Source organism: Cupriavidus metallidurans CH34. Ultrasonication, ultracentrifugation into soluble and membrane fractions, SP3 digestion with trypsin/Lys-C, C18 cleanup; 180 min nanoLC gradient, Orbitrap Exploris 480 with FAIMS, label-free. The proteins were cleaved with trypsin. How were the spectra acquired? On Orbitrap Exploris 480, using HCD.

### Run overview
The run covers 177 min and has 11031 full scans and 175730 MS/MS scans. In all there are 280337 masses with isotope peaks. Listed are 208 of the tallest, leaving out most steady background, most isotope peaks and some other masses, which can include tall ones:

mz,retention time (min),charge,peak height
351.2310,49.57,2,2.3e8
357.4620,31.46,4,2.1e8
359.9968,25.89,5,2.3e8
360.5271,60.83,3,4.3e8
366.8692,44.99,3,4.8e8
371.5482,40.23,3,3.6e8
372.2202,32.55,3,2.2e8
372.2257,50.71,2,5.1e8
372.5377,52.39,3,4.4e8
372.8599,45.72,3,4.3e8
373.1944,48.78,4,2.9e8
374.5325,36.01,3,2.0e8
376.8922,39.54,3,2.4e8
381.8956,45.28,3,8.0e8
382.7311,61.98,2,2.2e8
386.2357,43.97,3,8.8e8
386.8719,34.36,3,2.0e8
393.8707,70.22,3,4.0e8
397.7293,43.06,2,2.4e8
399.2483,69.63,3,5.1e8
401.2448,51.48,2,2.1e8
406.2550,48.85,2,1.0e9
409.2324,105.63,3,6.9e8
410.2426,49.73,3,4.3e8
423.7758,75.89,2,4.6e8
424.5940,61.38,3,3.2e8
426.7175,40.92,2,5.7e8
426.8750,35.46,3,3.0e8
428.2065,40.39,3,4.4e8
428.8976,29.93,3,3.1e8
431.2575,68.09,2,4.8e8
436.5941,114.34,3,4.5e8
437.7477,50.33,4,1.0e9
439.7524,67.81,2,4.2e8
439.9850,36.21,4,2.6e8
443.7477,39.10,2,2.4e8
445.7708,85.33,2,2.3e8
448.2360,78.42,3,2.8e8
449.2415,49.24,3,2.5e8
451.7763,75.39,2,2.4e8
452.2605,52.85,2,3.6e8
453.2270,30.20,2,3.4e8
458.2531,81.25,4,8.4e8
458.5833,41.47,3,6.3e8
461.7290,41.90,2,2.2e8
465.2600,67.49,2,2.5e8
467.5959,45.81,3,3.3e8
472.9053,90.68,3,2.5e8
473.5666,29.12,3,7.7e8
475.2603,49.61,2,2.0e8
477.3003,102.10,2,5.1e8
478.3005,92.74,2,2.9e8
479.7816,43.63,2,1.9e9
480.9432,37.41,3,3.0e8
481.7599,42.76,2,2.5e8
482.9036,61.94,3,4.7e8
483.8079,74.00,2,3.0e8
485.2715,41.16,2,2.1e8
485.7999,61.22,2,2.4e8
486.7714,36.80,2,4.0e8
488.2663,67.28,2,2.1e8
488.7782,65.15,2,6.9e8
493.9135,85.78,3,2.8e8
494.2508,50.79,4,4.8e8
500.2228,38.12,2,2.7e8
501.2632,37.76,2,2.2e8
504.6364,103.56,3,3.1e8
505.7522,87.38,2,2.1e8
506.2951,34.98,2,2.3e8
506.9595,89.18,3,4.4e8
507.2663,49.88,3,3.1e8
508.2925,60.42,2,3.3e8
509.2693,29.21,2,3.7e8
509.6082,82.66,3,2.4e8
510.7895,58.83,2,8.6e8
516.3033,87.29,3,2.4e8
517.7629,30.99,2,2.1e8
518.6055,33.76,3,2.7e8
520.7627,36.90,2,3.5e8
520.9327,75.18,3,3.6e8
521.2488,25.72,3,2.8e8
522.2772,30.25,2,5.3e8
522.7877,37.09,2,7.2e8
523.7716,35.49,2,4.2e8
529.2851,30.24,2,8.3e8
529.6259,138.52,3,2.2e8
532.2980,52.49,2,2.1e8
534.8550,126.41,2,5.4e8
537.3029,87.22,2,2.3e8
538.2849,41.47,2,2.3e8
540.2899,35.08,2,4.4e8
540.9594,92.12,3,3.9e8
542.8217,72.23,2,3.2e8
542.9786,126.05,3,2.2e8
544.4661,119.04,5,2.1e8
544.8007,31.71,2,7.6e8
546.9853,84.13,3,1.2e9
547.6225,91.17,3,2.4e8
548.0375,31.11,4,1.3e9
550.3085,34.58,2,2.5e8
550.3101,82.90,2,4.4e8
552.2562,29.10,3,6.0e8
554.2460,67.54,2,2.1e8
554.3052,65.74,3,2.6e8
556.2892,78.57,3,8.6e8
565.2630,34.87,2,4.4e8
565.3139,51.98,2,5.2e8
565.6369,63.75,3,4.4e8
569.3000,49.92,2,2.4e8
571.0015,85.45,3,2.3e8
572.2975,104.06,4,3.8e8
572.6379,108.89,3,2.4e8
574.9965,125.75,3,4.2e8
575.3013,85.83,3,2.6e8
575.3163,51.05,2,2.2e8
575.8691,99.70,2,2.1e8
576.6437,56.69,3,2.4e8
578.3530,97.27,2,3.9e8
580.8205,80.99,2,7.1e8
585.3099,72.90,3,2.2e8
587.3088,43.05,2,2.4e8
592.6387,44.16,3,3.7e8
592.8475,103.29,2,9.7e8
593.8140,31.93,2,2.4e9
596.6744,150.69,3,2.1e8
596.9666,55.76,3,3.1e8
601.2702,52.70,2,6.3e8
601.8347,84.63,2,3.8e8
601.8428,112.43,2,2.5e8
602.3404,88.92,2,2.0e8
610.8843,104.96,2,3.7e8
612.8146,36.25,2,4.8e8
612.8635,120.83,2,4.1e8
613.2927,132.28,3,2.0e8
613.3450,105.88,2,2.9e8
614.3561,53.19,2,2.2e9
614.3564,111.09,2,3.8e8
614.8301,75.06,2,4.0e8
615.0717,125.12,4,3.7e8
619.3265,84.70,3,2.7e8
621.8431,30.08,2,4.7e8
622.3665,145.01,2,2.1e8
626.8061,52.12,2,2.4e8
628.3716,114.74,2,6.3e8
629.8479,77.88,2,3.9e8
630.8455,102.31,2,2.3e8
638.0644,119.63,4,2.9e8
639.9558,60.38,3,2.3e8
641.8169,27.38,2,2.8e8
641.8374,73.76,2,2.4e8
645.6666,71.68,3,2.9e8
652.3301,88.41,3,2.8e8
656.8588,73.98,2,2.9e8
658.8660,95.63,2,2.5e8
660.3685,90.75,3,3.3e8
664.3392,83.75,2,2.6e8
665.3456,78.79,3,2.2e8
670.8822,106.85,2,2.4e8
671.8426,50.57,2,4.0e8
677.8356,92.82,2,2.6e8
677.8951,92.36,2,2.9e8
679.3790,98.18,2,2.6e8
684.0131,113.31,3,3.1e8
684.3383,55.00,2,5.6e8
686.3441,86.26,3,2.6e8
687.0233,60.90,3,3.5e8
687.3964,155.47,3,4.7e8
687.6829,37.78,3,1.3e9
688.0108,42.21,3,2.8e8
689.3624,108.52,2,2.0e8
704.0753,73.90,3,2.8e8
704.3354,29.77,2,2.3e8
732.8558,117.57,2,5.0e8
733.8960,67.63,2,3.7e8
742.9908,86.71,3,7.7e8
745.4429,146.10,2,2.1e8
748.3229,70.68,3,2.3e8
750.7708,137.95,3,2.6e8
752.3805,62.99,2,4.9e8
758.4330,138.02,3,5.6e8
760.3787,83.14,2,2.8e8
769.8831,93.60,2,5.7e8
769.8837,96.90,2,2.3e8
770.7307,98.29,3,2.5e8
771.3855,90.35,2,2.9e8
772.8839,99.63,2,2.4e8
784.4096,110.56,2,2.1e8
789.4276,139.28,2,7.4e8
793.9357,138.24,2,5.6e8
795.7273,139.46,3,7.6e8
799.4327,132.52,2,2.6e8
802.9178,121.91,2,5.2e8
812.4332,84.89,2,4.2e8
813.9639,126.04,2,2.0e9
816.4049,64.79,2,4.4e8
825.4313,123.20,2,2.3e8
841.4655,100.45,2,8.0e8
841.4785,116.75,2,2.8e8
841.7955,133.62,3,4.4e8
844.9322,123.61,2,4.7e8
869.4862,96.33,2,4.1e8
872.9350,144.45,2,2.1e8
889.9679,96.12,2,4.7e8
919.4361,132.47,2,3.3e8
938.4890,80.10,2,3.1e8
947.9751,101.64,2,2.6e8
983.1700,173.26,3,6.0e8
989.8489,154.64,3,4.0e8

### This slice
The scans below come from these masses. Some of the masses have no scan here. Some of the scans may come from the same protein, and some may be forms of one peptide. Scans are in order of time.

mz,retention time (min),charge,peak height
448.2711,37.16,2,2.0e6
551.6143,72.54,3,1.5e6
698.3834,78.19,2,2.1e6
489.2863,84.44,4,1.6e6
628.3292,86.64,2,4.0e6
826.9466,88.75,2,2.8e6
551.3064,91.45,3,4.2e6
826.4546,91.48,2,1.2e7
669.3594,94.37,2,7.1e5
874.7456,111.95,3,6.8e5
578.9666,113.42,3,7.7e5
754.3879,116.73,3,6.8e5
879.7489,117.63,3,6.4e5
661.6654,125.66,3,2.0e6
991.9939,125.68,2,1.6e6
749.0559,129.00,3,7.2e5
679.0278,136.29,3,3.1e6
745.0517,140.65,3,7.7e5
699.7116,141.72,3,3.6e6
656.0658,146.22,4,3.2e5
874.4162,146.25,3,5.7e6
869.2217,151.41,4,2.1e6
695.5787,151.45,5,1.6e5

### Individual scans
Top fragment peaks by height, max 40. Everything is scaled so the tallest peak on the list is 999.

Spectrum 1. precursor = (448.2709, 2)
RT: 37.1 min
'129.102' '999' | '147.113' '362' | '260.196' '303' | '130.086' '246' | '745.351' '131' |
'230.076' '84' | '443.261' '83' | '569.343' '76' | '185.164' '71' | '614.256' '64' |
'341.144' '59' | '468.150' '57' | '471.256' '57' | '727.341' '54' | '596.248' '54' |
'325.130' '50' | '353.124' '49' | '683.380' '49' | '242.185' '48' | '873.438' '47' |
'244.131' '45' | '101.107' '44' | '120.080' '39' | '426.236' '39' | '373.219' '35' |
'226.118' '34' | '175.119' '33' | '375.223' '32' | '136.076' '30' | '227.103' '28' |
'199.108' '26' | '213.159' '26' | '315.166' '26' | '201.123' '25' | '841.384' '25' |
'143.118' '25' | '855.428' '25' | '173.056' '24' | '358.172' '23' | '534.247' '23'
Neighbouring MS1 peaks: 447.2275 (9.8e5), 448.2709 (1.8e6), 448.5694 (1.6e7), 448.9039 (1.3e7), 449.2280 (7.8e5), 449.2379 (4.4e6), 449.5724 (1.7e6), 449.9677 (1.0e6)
Call: none found

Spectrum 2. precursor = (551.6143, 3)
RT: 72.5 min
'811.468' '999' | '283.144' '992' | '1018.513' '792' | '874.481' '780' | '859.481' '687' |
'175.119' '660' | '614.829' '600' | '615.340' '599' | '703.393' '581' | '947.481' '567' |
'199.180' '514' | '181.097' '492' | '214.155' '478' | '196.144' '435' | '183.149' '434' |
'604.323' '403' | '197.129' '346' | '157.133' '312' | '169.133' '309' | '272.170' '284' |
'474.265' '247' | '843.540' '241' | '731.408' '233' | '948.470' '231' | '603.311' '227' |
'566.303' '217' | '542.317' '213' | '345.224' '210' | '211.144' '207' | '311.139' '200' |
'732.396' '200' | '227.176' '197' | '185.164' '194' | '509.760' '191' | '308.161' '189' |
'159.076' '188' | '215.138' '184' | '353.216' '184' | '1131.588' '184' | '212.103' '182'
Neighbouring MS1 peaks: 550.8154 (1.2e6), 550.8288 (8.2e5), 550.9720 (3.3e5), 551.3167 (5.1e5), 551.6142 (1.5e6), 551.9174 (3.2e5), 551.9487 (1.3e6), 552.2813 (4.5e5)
Call: unassigned

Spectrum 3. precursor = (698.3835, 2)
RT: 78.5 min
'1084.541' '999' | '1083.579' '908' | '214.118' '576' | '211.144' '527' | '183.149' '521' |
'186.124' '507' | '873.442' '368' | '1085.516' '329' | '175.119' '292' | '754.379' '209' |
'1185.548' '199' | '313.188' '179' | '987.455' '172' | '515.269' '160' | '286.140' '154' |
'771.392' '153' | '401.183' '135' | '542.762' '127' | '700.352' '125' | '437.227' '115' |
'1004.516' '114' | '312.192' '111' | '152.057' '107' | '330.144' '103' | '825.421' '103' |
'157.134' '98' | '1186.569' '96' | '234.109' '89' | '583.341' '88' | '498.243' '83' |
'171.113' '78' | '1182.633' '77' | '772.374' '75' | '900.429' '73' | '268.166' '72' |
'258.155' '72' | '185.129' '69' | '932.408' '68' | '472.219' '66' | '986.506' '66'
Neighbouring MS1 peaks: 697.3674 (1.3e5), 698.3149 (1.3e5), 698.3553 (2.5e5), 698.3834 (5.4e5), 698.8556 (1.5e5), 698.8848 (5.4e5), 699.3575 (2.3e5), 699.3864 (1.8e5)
Call: NVVPLPLQSSADR - 90%
Source protein: Pyruvate kinase (pykA1, Q1LR38)
Ion assignments:
ion	m/z
y(1)	175.119
a(2)	186.124
b(2)	214.118
b(3)	313.188
y(8)++	437.227
y(8)	873.442
y(10)	1083.579

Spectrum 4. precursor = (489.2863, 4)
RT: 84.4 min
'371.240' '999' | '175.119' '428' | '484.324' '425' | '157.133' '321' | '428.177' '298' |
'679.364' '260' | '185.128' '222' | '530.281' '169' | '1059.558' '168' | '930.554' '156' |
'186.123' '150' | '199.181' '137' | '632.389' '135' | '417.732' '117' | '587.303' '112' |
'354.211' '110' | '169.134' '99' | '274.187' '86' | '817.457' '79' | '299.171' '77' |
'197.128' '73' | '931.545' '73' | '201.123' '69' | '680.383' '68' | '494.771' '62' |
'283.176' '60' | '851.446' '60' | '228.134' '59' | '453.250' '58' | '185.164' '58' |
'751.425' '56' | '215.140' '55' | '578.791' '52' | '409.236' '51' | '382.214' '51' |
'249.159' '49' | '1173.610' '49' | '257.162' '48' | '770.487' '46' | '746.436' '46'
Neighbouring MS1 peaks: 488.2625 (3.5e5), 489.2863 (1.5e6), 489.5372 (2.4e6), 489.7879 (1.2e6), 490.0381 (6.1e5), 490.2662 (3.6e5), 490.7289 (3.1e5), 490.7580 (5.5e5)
Call: not identified

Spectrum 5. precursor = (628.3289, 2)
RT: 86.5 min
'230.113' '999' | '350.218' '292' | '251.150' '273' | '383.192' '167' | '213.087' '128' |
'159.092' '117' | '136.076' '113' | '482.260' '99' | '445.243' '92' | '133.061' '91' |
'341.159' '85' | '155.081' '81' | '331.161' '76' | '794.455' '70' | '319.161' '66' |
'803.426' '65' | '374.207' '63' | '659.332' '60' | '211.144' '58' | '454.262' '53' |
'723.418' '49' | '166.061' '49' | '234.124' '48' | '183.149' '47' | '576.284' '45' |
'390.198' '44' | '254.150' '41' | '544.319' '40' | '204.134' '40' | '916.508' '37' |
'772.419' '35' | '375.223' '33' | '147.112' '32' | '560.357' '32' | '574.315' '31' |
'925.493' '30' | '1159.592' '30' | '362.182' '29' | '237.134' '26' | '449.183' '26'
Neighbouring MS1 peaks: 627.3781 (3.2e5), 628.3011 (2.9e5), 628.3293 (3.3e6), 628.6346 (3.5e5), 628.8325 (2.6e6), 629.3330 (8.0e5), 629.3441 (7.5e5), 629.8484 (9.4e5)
Call: IHVPIYAMTPN - 99%
Source protein: Pyruvate kinase (pykA1, Q1LR38)
Ion assignments:
ion	m/z
y(1)	133.061
Imm-Y	136.076
internal PI-CO	183.149
internal PI	211.144
y(2)-NH3	213.087
y(2)	230.113
internal HV	237.134
b(2)	251.150
y(3)	331.161
b(3)	350.218
internal PIY	374.207
internal PIYA	445.243
b(5)	560.357
internal PIYAM	576.284
b(6)	723.418
b(7)	794.455
b(8)	925.493

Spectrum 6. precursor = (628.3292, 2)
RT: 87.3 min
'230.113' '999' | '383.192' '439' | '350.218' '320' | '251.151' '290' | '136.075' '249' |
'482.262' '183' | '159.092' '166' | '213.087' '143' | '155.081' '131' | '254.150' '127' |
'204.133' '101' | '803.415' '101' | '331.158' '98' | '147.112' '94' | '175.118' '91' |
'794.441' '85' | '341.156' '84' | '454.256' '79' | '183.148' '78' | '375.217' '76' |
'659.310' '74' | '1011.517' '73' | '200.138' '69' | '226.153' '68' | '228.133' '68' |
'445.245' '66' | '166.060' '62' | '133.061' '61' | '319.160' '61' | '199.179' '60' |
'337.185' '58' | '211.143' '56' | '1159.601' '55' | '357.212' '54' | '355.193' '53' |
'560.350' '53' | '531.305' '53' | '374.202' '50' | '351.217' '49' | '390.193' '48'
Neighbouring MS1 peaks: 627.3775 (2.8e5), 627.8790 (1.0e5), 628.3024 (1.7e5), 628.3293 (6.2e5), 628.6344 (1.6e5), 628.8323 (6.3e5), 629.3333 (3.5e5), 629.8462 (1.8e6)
Same precursor as scan 5. Shared peaks include scan 5's b(2), b(3), b(5), b(7), y(1), y(2) and y(3).
Call: IHVPIYAMTPN - 99%
Source protein: Pyruvate kinase (pykA1, Q1LR38)
Ion assignments:
ion	m/z
y(1)	133.061
Imm-Y	136.075
internal PI-CO	183.148
internal PI	211.143
y(2)-NH3	213.087
y(2)	230.113
b(2)	251.151
y(3)	331.158
b(3)	350.218
internal PIYA	445.245
b(5)	560.350
b(7)	794.441

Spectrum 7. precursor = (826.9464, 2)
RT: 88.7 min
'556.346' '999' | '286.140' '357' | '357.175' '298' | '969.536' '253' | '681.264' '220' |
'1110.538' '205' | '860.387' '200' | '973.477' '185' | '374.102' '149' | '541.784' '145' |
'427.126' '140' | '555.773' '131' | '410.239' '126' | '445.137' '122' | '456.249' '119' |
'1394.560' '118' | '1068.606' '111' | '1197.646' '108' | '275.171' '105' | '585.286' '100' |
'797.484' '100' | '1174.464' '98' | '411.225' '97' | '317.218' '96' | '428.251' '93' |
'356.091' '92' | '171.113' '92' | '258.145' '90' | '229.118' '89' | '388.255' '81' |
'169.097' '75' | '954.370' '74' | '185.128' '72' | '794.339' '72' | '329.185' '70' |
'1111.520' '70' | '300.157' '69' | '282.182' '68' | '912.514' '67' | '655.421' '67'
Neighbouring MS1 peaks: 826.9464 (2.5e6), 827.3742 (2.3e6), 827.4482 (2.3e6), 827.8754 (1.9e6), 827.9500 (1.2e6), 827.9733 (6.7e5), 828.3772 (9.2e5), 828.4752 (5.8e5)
Call: GDLAVEVGN(deam)AAVPALQK - 98%
Source protein: Pyruvate kinase (pykA1, Q1LR38)
Ion assignments:
ion	m/z
internal PA	169.097
internal AV	171.113
internal LA	185.128
internal DL	229.118
a(3)	258.145
y(2)	275.171
internal PAL	282.182
b(3)	286.140
internal DLA	300.157
a(4)	329.185
b(4)	357.175
y(3)	388.255
internal PALQ	410.239
a(5)	428.251
b(5)	456.249
y(5)	556.346
b(6)	585.286
y(6)	655.421
y(8)	797.484
y(9)	912.514
y(10)	969.536
y(11)	1068.606
y(12)	1197.646

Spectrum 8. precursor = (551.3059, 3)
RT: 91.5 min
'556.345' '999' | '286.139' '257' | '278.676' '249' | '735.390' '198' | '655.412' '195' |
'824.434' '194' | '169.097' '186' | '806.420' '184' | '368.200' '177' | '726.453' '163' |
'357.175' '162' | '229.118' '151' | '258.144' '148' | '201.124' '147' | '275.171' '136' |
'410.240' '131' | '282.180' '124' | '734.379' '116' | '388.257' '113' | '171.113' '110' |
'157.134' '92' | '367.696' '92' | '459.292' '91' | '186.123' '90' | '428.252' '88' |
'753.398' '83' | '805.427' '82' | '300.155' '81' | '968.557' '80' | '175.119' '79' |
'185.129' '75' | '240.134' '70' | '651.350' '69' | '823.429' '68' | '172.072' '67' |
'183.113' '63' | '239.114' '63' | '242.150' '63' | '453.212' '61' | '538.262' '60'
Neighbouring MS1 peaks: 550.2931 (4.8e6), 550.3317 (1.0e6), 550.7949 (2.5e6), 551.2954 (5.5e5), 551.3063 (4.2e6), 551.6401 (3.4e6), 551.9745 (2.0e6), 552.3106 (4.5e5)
Relative to scan 7, this peptide measures about 0.98 Da lighter. Shared peaks include scan 7's b(3), b(4), y(2), y(3), y(5) and y(6). Moved by the same mass: that scan's y(10) to 968.557.
Call: GDLAVEVGNAAVPALQK - 99%
Source protein: Pyruvate kinase (pykA1, Q1LR38)
Ion assignments:
ion	m/z
internal LA-CO	157.134
internal PA	169.097
internal AV	171.113
internal GN	172.072
internal LA	185.129
internal DL-CO	201.124
internal DL	229.118
internal LQ	242.150
a(3)	258.144
y(2)	275.171
y(5)++	278.676
internal PAL	282.180
b(3)	286.139
internal DLA	300.155
b(4)	357.175
y(3)	388.257
internal PALQ	410.240
y(4)	459.292
y(5)	556.345
y(6)	655.412
y(7)	726.453
y(10)	968.557

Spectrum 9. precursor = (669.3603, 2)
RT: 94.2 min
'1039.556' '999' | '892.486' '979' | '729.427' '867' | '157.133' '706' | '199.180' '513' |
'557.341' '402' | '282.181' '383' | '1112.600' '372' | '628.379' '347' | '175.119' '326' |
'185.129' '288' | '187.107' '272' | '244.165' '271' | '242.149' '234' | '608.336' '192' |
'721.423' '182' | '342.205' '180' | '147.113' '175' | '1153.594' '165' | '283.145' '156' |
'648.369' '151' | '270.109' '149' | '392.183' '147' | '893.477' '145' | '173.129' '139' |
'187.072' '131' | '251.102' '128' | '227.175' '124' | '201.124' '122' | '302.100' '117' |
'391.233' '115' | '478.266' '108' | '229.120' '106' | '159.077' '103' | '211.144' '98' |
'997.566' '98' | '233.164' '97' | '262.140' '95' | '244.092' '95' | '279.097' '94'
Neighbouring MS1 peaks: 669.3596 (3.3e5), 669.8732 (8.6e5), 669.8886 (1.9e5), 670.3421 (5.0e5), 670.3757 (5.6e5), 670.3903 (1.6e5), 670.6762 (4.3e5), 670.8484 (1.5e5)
Call: ALGADYVAVSFPK - 99%
Source protein: Pyruvate kinase (pykA1, Q1LR38)
Ion assignments:
ion	m/z
y(1)	147.113
a(2)	157.133
internal AD-CO	159.077
b(2)	185.129
internal AD	187.072
internal VS	187.107
b(3)	242.149
internal GAD	244.092
y(2)	244.165
internal DY-CO	251.102
internal DY	279.097
y(3)	391.233
y(4)	478.266
y(6)	648.369
y(7)-H2O	729.427
y(8)-H2O	892.486
y(8)-NH3	893.477
y(11)	1153.594

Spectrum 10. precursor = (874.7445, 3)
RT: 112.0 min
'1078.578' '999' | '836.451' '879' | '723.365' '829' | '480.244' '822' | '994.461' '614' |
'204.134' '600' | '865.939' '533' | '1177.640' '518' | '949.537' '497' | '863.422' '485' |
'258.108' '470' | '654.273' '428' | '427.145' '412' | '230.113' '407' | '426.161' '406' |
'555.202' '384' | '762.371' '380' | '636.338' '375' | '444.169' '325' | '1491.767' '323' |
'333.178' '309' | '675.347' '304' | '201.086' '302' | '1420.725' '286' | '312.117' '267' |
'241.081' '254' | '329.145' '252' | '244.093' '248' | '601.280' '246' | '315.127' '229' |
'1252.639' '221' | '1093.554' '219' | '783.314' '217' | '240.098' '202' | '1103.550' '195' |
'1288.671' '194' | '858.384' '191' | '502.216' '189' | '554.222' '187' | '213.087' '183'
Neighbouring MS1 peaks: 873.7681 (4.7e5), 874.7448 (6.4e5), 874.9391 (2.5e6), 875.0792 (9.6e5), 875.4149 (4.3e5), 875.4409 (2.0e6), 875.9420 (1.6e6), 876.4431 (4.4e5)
Call: AEVSDVAN(deam)AVLDGTDAVMTSAETAAGR - 85%
Source protein: Pyruvate kinase (pykA1, Q1LR38)
Ion assignments:
ion	m/z
b(2)	201.086
b(5)	502.216
b(6)	601.280
y(7)	675.347
y(8)	762.371
b(9)	858.384
y(9)	863.422
y(10)	994.461

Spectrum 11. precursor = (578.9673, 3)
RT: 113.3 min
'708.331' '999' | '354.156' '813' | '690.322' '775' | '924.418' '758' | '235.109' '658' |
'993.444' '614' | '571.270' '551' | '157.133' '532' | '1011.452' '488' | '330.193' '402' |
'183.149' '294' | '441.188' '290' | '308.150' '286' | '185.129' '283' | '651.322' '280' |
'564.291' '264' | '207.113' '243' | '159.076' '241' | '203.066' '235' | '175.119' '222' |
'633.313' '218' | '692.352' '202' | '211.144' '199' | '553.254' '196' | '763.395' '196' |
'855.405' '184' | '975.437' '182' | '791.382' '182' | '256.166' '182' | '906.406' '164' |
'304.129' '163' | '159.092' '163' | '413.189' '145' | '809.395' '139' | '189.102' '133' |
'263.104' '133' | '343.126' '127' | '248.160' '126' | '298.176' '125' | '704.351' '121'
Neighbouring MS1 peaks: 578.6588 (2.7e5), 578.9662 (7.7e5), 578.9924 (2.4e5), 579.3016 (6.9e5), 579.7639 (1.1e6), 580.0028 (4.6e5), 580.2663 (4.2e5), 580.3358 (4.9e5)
Call: AIAALTDSGATALWMSR - 65%
Source protein: Pyruvate kinase (pykA1, Q1LR38), if the peptide is right
Ion assignments:
ion	m/z
a(2)	157.133
Imm-W	159.092
y(1)	175.119
b(2)	185.129
b(3)	256.166
y(5)	692.352
y(6)	763.395

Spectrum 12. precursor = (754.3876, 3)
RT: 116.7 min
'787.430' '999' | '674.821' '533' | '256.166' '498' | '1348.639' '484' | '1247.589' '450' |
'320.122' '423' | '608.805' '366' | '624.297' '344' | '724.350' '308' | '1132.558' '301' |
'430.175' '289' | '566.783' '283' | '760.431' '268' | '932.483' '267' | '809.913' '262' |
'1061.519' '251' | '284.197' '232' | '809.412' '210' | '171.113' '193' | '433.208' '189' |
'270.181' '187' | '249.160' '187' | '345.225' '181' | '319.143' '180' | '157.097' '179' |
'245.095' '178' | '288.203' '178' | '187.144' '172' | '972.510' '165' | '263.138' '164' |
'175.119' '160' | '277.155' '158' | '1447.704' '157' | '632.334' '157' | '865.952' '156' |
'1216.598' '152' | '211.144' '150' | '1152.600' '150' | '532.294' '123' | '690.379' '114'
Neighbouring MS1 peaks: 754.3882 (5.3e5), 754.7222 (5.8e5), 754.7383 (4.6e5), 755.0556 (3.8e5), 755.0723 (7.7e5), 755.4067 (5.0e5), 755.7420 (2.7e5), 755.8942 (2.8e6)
Call: GDFIVLTIGEPM(ox)GQPGGTNTLK - 90%
Source protein: Pyruvate kinase (pykA1, Q1LR38)
Ion assignments:
ion	m/z
b(3)	320.122
internal PM(ox)GQ	430.175
b(4)	433.208
y(12)++	608.805
y(7)	690.379
y(8)	787.430
y(10)	972.510
y(12)-CH4SO	1152.600
y(12)	1216.598

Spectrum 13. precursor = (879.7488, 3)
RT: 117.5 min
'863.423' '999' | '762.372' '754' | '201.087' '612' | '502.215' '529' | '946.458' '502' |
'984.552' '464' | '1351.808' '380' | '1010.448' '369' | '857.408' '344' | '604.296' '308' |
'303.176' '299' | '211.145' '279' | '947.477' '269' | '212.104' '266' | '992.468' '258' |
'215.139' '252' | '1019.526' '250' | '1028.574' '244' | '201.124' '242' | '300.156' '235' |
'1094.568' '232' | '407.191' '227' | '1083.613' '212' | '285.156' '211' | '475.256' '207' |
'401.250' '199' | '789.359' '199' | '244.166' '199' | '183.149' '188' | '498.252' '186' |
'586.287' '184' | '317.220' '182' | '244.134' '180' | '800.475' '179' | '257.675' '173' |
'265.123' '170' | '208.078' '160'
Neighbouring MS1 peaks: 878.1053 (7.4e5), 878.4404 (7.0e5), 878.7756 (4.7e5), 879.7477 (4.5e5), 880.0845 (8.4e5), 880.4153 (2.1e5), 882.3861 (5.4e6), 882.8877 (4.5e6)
Against scan 10, the neutral mass is about 15.01 Da heavier. The peaks in common include scan 10's b(2), b(5), y(8) and y(9).
Call: AEVSDVANAVLDGTDAVM(ox)TSAETAAGR - 90%
Source protein: Pyruvate kinase (pykA1, Q1LR38)
Ion assignments:
ion	m/z
b(2)	201.087
internal VAN	285.156
b(3)	300.156
y(3)	303.176
y(5)	475.256
b(5)	502.215
y(6)-H2O	586.287
y(6)	604.296
y(8)	762.372
b(9)	857.408
y(9)	863.423
y(10)-CH4SO	946.458
y(10)	1010.448

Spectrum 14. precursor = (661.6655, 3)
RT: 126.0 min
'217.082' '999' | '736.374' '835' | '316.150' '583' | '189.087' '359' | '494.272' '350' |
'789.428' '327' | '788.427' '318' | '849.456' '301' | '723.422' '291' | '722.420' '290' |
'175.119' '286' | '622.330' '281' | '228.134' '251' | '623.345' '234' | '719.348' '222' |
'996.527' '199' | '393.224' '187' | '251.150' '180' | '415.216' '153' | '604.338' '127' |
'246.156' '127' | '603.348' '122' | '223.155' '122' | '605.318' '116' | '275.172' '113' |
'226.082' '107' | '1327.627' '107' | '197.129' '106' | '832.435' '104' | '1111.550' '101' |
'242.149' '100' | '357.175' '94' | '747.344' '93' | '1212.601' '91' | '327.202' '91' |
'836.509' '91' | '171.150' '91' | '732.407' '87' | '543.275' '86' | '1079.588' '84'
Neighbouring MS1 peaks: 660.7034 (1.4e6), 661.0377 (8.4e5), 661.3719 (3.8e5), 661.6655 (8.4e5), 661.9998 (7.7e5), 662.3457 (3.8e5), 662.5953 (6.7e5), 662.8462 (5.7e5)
Call: SEVVQLDTDFLNQTFAR - 99%
Source protein: Pyruvate kinase (pykA1, Q1LR38)
Ion assignments:
ion	m/z
y(1)	175.119
a(2)	189.087
b(2)	217.082
internal VQ	228.134
internal QL	242.149
y(2)	246.156
b(3)	316.150
internal VVQ	327.202
internal QLD	357.175
y(3)	393.224
b(4)	415.216
y(4)	494.272
b(5)	543.275
y(5)	622.330
y(6)-NH3	719.348
y(6)	736.374
y(7)-NH3	832.435
y(7)	849.456
y(8)	996.527
y(9)	1111.550
y(10)	1212.601
y(11)	1327.627
Looks chimeric with: HLGTTIVIENLGGAGGTIGAK, charge 3, m/z 660.37; its peaks: b(2) 251.150, y(3) 275.172, y(7) 603.348, b(7) 722.420, y(10) 788.427

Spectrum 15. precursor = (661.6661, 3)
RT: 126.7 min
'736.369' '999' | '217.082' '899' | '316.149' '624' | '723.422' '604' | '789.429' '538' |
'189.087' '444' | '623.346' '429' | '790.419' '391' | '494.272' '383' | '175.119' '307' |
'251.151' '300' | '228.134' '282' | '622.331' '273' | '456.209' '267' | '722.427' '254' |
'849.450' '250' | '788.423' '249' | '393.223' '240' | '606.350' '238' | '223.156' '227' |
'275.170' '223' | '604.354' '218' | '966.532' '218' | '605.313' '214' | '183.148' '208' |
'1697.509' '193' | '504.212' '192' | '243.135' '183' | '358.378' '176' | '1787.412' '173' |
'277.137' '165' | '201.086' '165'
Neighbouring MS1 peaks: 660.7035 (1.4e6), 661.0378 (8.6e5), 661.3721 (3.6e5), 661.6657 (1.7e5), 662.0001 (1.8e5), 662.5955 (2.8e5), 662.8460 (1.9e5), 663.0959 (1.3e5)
The same precursor as scan 14. Shared peaks include scan 14's b(2), b(3), y(1), y(3), y(4), y(5), y(6) and y(7).
Call: SEVVQLDTDFLNQTFAR - 99%
Source protein: Pyruvate kinase (pykA1, Q1LR38)
Ion assignments:
ion	m/z
y(1)	175.119
a(2)	189.087
b(2)	217.082
internal VQ	228.134
b(3)	316.149
y(3)	393.223
y(4)	494.272
y(5)-NH3	605.313
y(5)	622.331
y(6)	736.369
y(7)	849.450

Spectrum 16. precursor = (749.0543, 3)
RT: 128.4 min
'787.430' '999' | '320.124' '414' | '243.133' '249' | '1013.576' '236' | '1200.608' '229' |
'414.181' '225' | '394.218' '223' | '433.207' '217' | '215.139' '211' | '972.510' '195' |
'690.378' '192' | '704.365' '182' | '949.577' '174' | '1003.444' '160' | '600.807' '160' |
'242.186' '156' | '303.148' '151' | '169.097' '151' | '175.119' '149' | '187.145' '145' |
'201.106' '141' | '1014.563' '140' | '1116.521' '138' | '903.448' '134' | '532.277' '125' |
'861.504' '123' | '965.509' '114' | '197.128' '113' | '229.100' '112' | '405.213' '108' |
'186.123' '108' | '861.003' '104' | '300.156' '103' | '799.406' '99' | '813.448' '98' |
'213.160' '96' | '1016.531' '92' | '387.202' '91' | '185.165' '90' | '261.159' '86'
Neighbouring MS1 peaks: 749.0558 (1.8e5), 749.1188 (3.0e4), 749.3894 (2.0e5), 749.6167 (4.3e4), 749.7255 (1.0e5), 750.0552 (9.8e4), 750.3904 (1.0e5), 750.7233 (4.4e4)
Compared with scan 12, the neutral mass is about 16.00 Da lighter. Shared peaks include scan 12's b(3), b(4), y(7), y(8) and y(10). Shifted by that mass, divided by the ion's charge: scan 12's y(12) to 1200.608, y(12)++ to 600.807.
Call: GDFIVLTIGEPMGQPGGTNTLK - 90%
Source protein: Pyruvate kinase (pykA1, Q1LR38)
Ion assignments:
ion	m/z
y(2)-H2O	242.186
internal IGE	300.156
b(3)	320.124
y(8)++	394.218
a(4)	405.213
internal PMGQ	414.181
b(4)	433.207
b(5)	532.277
y(12)++	600.807
y(7)	690.378
y(8)	787.430
y(10)	972.510
y(12)	1200.608

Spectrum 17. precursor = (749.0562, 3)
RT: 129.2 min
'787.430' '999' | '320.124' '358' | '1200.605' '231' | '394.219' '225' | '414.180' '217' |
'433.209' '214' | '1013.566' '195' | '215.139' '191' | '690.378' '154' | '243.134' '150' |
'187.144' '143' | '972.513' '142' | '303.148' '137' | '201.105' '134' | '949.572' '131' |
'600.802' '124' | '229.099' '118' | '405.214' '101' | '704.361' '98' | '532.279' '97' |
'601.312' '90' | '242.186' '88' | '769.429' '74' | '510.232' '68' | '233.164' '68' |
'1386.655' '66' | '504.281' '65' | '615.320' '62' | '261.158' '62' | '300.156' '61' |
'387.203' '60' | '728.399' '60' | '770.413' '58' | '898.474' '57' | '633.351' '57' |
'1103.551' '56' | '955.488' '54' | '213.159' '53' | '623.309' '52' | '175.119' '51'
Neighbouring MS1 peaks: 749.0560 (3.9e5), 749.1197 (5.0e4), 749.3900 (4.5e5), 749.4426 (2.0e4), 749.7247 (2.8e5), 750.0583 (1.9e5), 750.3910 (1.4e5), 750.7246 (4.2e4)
Same precursor as scan 16. The peaks in common include scan 16's b(4), b(5), y(7), y(8), y(8)++, y(10), y(12) and y(12)++.
Call: GDFIVLTIGEPMGQPGGTNTLK - 90%
Source protein: Pyruvate kinase (pykA1, Q1LR38)
Ion assignments:
ion	m/z
internal LT-CO	187.144
internal PM-CO	201.105
internal IV	213.159
internal LT	215.139
internal PM	229.099
internal FI-CO	233.164
y(2)-H2O	242.186
internal FI	261.158
internal IGE	300.156
b(3)	320.124
y(8)++	394.219
a(4)	405.214
internal PMGQ	414.180
b(4)	433.209
a(5)	504.281
b(5)	532.279
y(12)++	600.802
y(6)	633.351
y(7)	690.378
b(7)-H2O	728.399
y(8)	787.430
y(10)-NH3	955.488
y(10)	972.513
y(11)	1103.551
y(12)	1200.605

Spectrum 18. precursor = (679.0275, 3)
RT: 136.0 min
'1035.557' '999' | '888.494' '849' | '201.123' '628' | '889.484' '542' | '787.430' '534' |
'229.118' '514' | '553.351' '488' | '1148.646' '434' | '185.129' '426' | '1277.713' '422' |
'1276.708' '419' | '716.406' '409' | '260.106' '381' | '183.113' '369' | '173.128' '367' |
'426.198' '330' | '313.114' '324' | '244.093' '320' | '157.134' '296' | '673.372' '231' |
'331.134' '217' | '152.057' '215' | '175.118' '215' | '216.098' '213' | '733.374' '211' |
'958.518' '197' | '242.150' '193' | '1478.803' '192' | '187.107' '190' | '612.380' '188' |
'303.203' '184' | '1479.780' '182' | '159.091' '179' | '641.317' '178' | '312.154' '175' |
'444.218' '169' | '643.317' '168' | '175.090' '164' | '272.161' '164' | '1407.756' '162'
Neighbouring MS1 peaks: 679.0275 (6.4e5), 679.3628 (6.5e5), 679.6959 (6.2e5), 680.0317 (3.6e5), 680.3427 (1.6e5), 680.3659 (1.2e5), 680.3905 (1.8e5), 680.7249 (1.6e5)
Call: IDQSIAMGALFTAYHLGVK - 99%
Source protein: Pyruvate kinase (pykA1, Q1LR38)
Ion assignments:
ion	m/z
internal IA-CO	157.134
internal IA	185.129
a(2)	201.123
internal QS	216.098
b(2)	229.118
internal GAL	242.150
internal DQ	244.093
internal AMG	260.106
internal SIA	272.161
y(3)	303.203
b(4)-H2O	426.198
b(4)	444.218
y(5)	553.351
y(6)	716.406
y(15)-H2O++	787.430
y(8)	888.494
y(9)	1035.557
y(10)	1148.646
y(12)	1276.708
y(12) isotope	1277.713
y(13)	1407.756
y(14)	1478.803

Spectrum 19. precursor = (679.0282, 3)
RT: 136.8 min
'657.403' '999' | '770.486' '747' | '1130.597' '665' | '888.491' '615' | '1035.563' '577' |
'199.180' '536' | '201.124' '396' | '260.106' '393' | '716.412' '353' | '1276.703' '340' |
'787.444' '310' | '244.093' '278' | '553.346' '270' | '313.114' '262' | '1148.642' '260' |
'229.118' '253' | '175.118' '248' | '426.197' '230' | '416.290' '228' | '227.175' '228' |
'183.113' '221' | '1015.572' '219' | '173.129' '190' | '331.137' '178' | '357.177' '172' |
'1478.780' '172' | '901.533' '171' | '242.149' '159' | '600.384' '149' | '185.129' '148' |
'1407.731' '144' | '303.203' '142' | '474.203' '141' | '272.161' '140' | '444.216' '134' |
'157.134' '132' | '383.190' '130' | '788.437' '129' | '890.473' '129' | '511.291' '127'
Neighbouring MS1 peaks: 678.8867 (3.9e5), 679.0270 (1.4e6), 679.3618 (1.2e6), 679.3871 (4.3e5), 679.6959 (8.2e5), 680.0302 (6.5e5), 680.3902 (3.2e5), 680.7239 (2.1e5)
Same precursor as scan 18. Recurring here: that scan's y(5), y(6), y(8), y(9), y(10), y(12), y(13) and y(14).
Call: IDQSIAMGALFTAYHLGVK - 99%
Source protein: Pyruvate kinase (pykA1, Q1LR38)
Ion assignments:
ion	m/z
internal IA-CO	157.134
internal IA	185.129
a(2)	201.124
b(2)	229.118
internal GAL	242.149
internal DQ	244.093
internal AMG	260.106
internal SIA	272.161
y(3)	303.203
b(3)	357.177
y(4)	416.290
b(4)-H2O	426.197
y(5)	553.346
y(6)	716.412
y(7)	787.444
y(8)	888.491
y(9)	1035.563
y(10)	1148.642
y(12)	1276.703
y(13)	1407.731
y(14)	1478.780
Looks chimeric with: LLDNMLGALGLAR, charge 2, m/z 678.89; its peaks: y(1) 175.118, b(2) 227.175, y(6) 600.384, y(7) 657.403, y(8) 770.486, y(9) 901.533, y(10) 1015.572, y(11) 1130.597

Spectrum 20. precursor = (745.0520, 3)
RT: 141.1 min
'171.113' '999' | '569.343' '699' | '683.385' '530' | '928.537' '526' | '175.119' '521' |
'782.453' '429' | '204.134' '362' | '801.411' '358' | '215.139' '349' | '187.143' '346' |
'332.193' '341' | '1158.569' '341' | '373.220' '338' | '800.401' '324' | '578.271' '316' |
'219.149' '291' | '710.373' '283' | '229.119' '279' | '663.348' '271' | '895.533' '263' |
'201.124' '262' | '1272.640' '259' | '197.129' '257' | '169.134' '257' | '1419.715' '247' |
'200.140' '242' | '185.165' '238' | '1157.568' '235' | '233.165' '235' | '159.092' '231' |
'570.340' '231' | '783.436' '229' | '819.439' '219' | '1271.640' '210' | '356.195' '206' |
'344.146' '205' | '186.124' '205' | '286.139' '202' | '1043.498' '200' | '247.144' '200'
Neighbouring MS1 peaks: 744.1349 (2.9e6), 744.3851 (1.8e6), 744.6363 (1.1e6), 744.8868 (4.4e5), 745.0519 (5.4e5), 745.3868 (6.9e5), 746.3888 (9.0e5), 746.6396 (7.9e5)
Call: LTITATQMMESMIVNPVPTR - 90%
Source protein: Pyruvate kinase (pykA1, Q1LR38)
Ion assignments:
ion	m/z
y(1)	175.119
a(2)	187.143
b(2)-H2O	197.129
b(2)	215.139
y(3)-NH3	356.195
y(3)	373.220
y(5)	569.343
y(6)	683.385
y(7)	782.453
y(8)	895.533

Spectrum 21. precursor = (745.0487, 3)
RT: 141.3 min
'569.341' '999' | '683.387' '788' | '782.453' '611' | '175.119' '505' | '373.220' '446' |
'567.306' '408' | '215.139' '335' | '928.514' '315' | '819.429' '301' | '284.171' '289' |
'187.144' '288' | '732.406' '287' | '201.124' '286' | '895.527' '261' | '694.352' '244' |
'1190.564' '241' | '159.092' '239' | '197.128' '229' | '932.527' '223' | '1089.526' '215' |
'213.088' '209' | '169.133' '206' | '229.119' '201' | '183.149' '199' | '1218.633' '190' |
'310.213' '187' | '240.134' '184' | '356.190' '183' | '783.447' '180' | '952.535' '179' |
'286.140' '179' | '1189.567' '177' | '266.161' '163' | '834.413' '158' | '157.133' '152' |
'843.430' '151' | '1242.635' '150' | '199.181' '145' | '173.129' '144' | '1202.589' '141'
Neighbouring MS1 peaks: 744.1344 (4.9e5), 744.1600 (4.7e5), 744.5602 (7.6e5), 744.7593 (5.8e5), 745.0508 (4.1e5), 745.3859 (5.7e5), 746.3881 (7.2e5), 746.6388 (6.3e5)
Same precursor as scan 20 and at about the same time. Recurring here: scan 20's b(2), y(1), y(3), y(5), y(6) and y(7).
Call: LTITATQMMESMIVNPVPTR - 90%
Source protein: Pyruvate kinase (pykA1, Q1LR38)
Ion assignments:
ion	m/z
y(1)	175.119
a(2)	187.144
b(2)-H2O	197.128
b(2)	215.139
b(3)-H2O	310.213
y(3)-NH3	356.190
y(3)	373.220
y(5)	569.341
y(6)	683.387
y(7)	782.453
b(8)-NH3	843.430
b(11)-H2O	1189.567
b(11)-H2O isotope	1190.564

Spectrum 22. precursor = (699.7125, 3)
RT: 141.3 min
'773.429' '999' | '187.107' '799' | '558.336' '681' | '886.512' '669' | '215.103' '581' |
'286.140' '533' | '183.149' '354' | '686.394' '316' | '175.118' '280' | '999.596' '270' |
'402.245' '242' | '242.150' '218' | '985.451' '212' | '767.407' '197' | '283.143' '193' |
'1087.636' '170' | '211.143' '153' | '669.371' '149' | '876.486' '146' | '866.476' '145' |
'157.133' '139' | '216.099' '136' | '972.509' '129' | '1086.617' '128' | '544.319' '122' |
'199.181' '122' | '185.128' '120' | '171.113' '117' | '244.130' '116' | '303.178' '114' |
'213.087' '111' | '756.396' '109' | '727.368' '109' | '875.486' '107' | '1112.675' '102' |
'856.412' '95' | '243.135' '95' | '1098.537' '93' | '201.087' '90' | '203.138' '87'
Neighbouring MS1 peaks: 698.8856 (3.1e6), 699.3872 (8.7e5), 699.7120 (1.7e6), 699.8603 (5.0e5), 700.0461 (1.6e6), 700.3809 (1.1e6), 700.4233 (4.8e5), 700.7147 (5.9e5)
Call: DVALEQAEELLLSQGVVQR - 99%
Source protein: Pyruvate kinase (pykA1, Q1LR38)
Ion assignments:
ion	m/z
internal AL-CO	157.133
internal VA	171.113
y(1)	175.118
internal AL	185.128
a(2)	187.107
internal AE	201.087
b(2)	215.103
internal SQ	216.099
internal LE	243.135
b(3)	286.140
y(2)	303.178
y(3)	402.245
y(5)	558.336
y(6)-NH3	669.371
y(6)	686.394
b(7)	727.368
y(7)-NH3	756.396
y(7)	773.429
b(8)	856.412
y(8)	886.512
b(9)	985.451
y(9)	999.596
b(10)	1098.537
y(10)	1112.675

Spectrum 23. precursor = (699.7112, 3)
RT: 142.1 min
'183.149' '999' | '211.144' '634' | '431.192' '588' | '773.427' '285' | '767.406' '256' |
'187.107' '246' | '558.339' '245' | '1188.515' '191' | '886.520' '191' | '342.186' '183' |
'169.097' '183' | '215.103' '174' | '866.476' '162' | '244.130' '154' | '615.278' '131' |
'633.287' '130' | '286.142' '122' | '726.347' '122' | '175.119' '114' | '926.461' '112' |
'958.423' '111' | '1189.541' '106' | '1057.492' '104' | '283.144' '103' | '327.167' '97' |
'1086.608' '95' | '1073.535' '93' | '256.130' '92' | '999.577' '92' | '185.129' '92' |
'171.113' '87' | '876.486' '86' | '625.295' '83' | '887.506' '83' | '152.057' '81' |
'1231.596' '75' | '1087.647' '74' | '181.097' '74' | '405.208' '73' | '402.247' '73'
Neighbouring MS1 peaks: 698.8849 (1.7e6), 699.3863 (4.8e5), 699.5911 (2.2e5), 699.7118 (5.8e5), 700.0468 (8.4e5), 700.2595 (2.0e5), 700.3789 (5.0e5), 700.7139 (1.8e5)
Same precursor as scan 22. Recurring here: scan 22's b(2), b(3), y(1), y(3), y(5), y(7) and y(8).
Call: DVALEQAEELLLSQGVVQR - 90%
Source protein: Pyruvate kinase (pykA1, Q1LR38)
Ion assignments:
ion	m/z
y(1)	175.119
a(2)	187.107
b(2)	215.103
b(3)	286.142
y(3)	402.247
y(5)	558.339
y(7)	773.427
y(8)	886.520

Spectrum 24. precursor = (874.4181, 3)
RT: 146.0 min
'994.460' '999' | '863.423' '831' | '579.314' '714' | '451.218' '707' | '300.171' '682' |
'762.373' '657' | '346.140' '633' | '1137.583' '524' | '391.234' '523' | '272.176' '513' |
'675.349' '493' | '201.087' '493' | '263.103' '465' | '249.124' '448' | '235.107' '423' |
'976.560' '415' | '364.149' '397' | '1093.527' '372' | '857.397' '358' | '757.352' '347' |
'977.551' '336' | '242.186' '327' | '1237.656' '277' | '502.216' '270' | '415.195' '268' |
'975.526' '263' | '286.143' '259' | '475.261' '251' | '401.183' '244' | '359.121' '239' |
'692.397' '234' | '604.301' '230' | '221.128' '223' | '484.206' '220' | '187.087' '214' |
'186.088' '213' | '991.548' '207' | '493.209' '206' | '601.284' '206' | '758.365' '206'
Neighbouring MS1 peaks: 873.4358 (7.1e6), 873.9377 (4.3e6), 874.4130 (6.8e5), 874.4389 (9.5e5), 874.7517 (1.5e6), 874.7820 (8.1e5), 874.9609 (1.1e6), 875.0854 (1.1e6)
Relative to scan 10, this peptide measures about 0.98 Da lighter. Recurring here: that scan's b(2), b(5), b(6), y(8), y(9) and y(10). Shifted by that mass: scan 10's b(9) to 857.397.
Call: AEVSDVANAVLDGTDAVMTSAETAAGR - 90%
Source protein: Pyruvate kinase (pykA1, Q1LR38)
Ion assignments:
ion	m/z
b(2)	201.087
y(5)	475.261
b(5)-H2O	484.206
b(5)	502.216
b(6)	601.284
y(6)	604.301
y(8)	762.373
b(9)	857.397
y(9)	863.423
y(10)	994.460
y(11)	1093.527

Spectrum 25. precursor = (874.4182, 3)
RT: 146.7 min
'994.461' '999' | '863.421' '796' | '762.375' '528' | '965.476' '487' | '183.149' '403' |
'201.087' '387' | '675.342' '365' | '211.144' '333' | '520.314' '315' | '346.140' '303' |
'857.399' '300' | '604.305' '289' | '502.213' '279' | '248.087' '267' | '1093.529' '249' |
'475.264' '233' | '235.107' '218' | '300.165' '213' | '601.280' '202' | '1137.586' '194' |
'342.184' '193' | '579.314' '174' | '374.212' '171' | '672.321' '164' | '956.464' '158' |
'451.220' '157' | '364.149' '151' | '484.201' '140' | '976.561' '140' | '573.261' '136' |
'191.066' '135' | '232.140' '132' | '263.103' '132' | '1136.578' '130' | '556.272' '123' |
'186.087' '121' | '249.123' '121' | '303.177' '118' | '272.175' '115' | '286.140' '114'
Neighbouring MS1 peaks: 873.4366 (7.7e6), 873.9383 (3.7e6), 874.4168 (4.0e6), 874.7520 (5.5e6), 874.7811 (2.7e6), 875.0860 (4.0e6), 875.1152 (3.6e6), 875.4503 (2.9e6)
Same precursor as scan 24. Shared peaks include scan 24's b(6), b(9), y(5), y(6), y(8), y(9), y(10) and y(11).
Call: AEVSDVANAVLDGTDAVMTSAETAAGR - 99%
Source protein: Pyruvate kinase (pykA1, Q1LR38)
Ion assignments:
ion	m/z
internal AN	186.087
b(2)	201.087
y(2)	232.140
internal DVA	286.140
y(3)	303.177
y(4)	374.212
y(5)	475.264
b(5)-H2O	484.201
b(5)	502.213
b(6)	601.280
y(6)	604.305
b(7)	672.321
y(7)	675.342
y(8)	762.375
b(9)	857.399
y(9)	863.421
b(10)	956.464
y(10)	994.461
y(11)	1093.529

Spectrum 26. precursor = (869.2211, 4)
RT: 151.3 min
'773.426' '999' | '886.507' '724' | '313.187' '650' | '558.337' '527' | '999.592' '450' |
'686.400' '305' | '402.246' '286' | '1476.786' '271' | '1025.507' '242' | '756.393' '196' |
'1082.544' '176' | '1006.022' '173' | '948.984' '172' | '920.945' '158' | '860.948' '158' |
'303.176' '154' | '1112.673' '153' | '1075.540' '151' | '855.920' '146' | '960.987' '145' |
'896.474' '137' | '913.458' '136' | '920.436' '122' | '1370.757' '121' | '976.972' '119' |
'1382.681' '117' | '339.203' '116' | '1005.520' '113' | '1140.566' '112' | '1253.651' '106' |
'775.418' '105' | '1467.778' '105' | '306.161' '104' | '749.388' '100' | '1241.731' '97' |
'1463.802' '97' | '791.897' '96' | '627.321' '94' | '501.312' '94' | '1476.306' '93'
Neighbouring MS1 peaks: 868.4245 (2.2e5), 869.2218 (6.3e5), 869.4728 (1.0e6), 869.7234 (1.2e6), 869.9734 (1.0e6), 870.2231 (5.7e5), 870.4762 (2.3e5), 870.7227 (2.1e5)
Compared with scan 22, the neutral mass is about 1376.74 Da heavier. Recurring here: that scan's y(2), y(3), y(5), y(6), y(7), y(8), y(9) and y(10).
Call: NVVPLPLQSSADRDVALEQAEELLLSQGVVQR - 90%
Source protein: Pyruvate kinase (pykA1, Q1LR38)
Ion assignments:
ion	m/z
y(2)	303.176
b(3)	313.187
internal PLQ	339.203
y(3)	402.246
y(4)	501.312
y(5)	558.337
y(6)	686.400
y(7)-NH3	756.393
y(7)	773.426
y(8)	886.507
y(9)	999.592
y(10)	1112.673
y(11)	1241.731
y(12)	1370.757
y(27)-NH3++	1467.778

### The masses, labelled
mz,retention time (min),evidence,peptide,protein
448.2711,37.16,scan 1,unknown,-
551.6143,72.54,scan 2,unknown,-
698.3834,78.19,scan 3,NVVPLPLQSSADR,pykA1
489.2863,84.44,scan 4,unknown,-
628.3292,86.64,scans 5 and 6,IHVPIYAMTPN,pykA1
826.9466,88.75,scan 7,GDLAVEVGN(deam)AAVPALQK,pykA1
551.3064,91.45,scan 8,GDLAVEVGNAAVPALQK,pykA1
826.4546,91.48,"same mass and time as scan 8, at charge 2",GDLAVEVGNAAVPALQK,pykA1
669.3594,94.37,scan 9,ALGADYVAVSFPK,pykA1
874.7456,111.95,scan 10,AEVSDVAN(deam)AVLDGTDAVMTSAETAAGR,pykA1
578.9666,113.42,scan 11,AIAALTDSGATALWMSR (uncertain),"pykA1, if the peptide is right"
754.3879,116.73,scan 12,GDFIVLTIGEPM(ox)GQPGGTNTLK,pykA1
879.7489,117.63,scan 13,AEVSDVANAVLDGTDAVM(ox)TSAETAAGR,pykA1
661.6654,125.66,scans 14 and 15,SEVVQLDTDFLNQTFAR,pykA1
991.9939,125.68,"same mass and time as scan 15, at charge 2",SEVVQLDTDFLNQTFAR,pykA1
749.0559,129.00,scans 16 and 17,GDFIVLTIGEPMGQPGGTNTLK,pykA1
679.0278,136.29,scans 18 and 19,IDQSIAMGALFTAYHLGVK,pykA1
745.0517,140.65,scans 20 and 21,LTITATQMMESMIVNPVPTR,pykA1
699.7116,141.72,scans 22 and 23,DVALEQAEELLLSQGVVQR,pykA1
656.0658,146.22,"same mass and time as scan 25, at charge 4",AEVSDVANAVLDGTDAVMTSAETAAGR,pykA1
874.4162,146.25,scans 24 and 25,AEVSDVANAVLDGTDAVMTSAETAAGR,pykA1
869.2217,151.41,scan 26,NVVPLPLQSSADRDVALEQAEELLLSQGVVQR,pykA1
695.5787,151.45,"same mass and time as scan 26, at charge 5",NVVPLPLQSSADRDVALEQAEELLLSQGVVQR,pykA1

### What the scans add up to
- Scans 3, 5, 6, 7, 8, 9, 10, 12, 13, 14, 15, 16, 17, 18, 19, 20, 21, 22, 23, 24, 25 and 26: 11 peptides of Pyruvate kinase (pykA1, Q1LR38). These scans cover residues 182-194, 249-265, 277-323, 342-377, 397-407 and 419-472 of its 479 residues. Scan 11 may belong here too.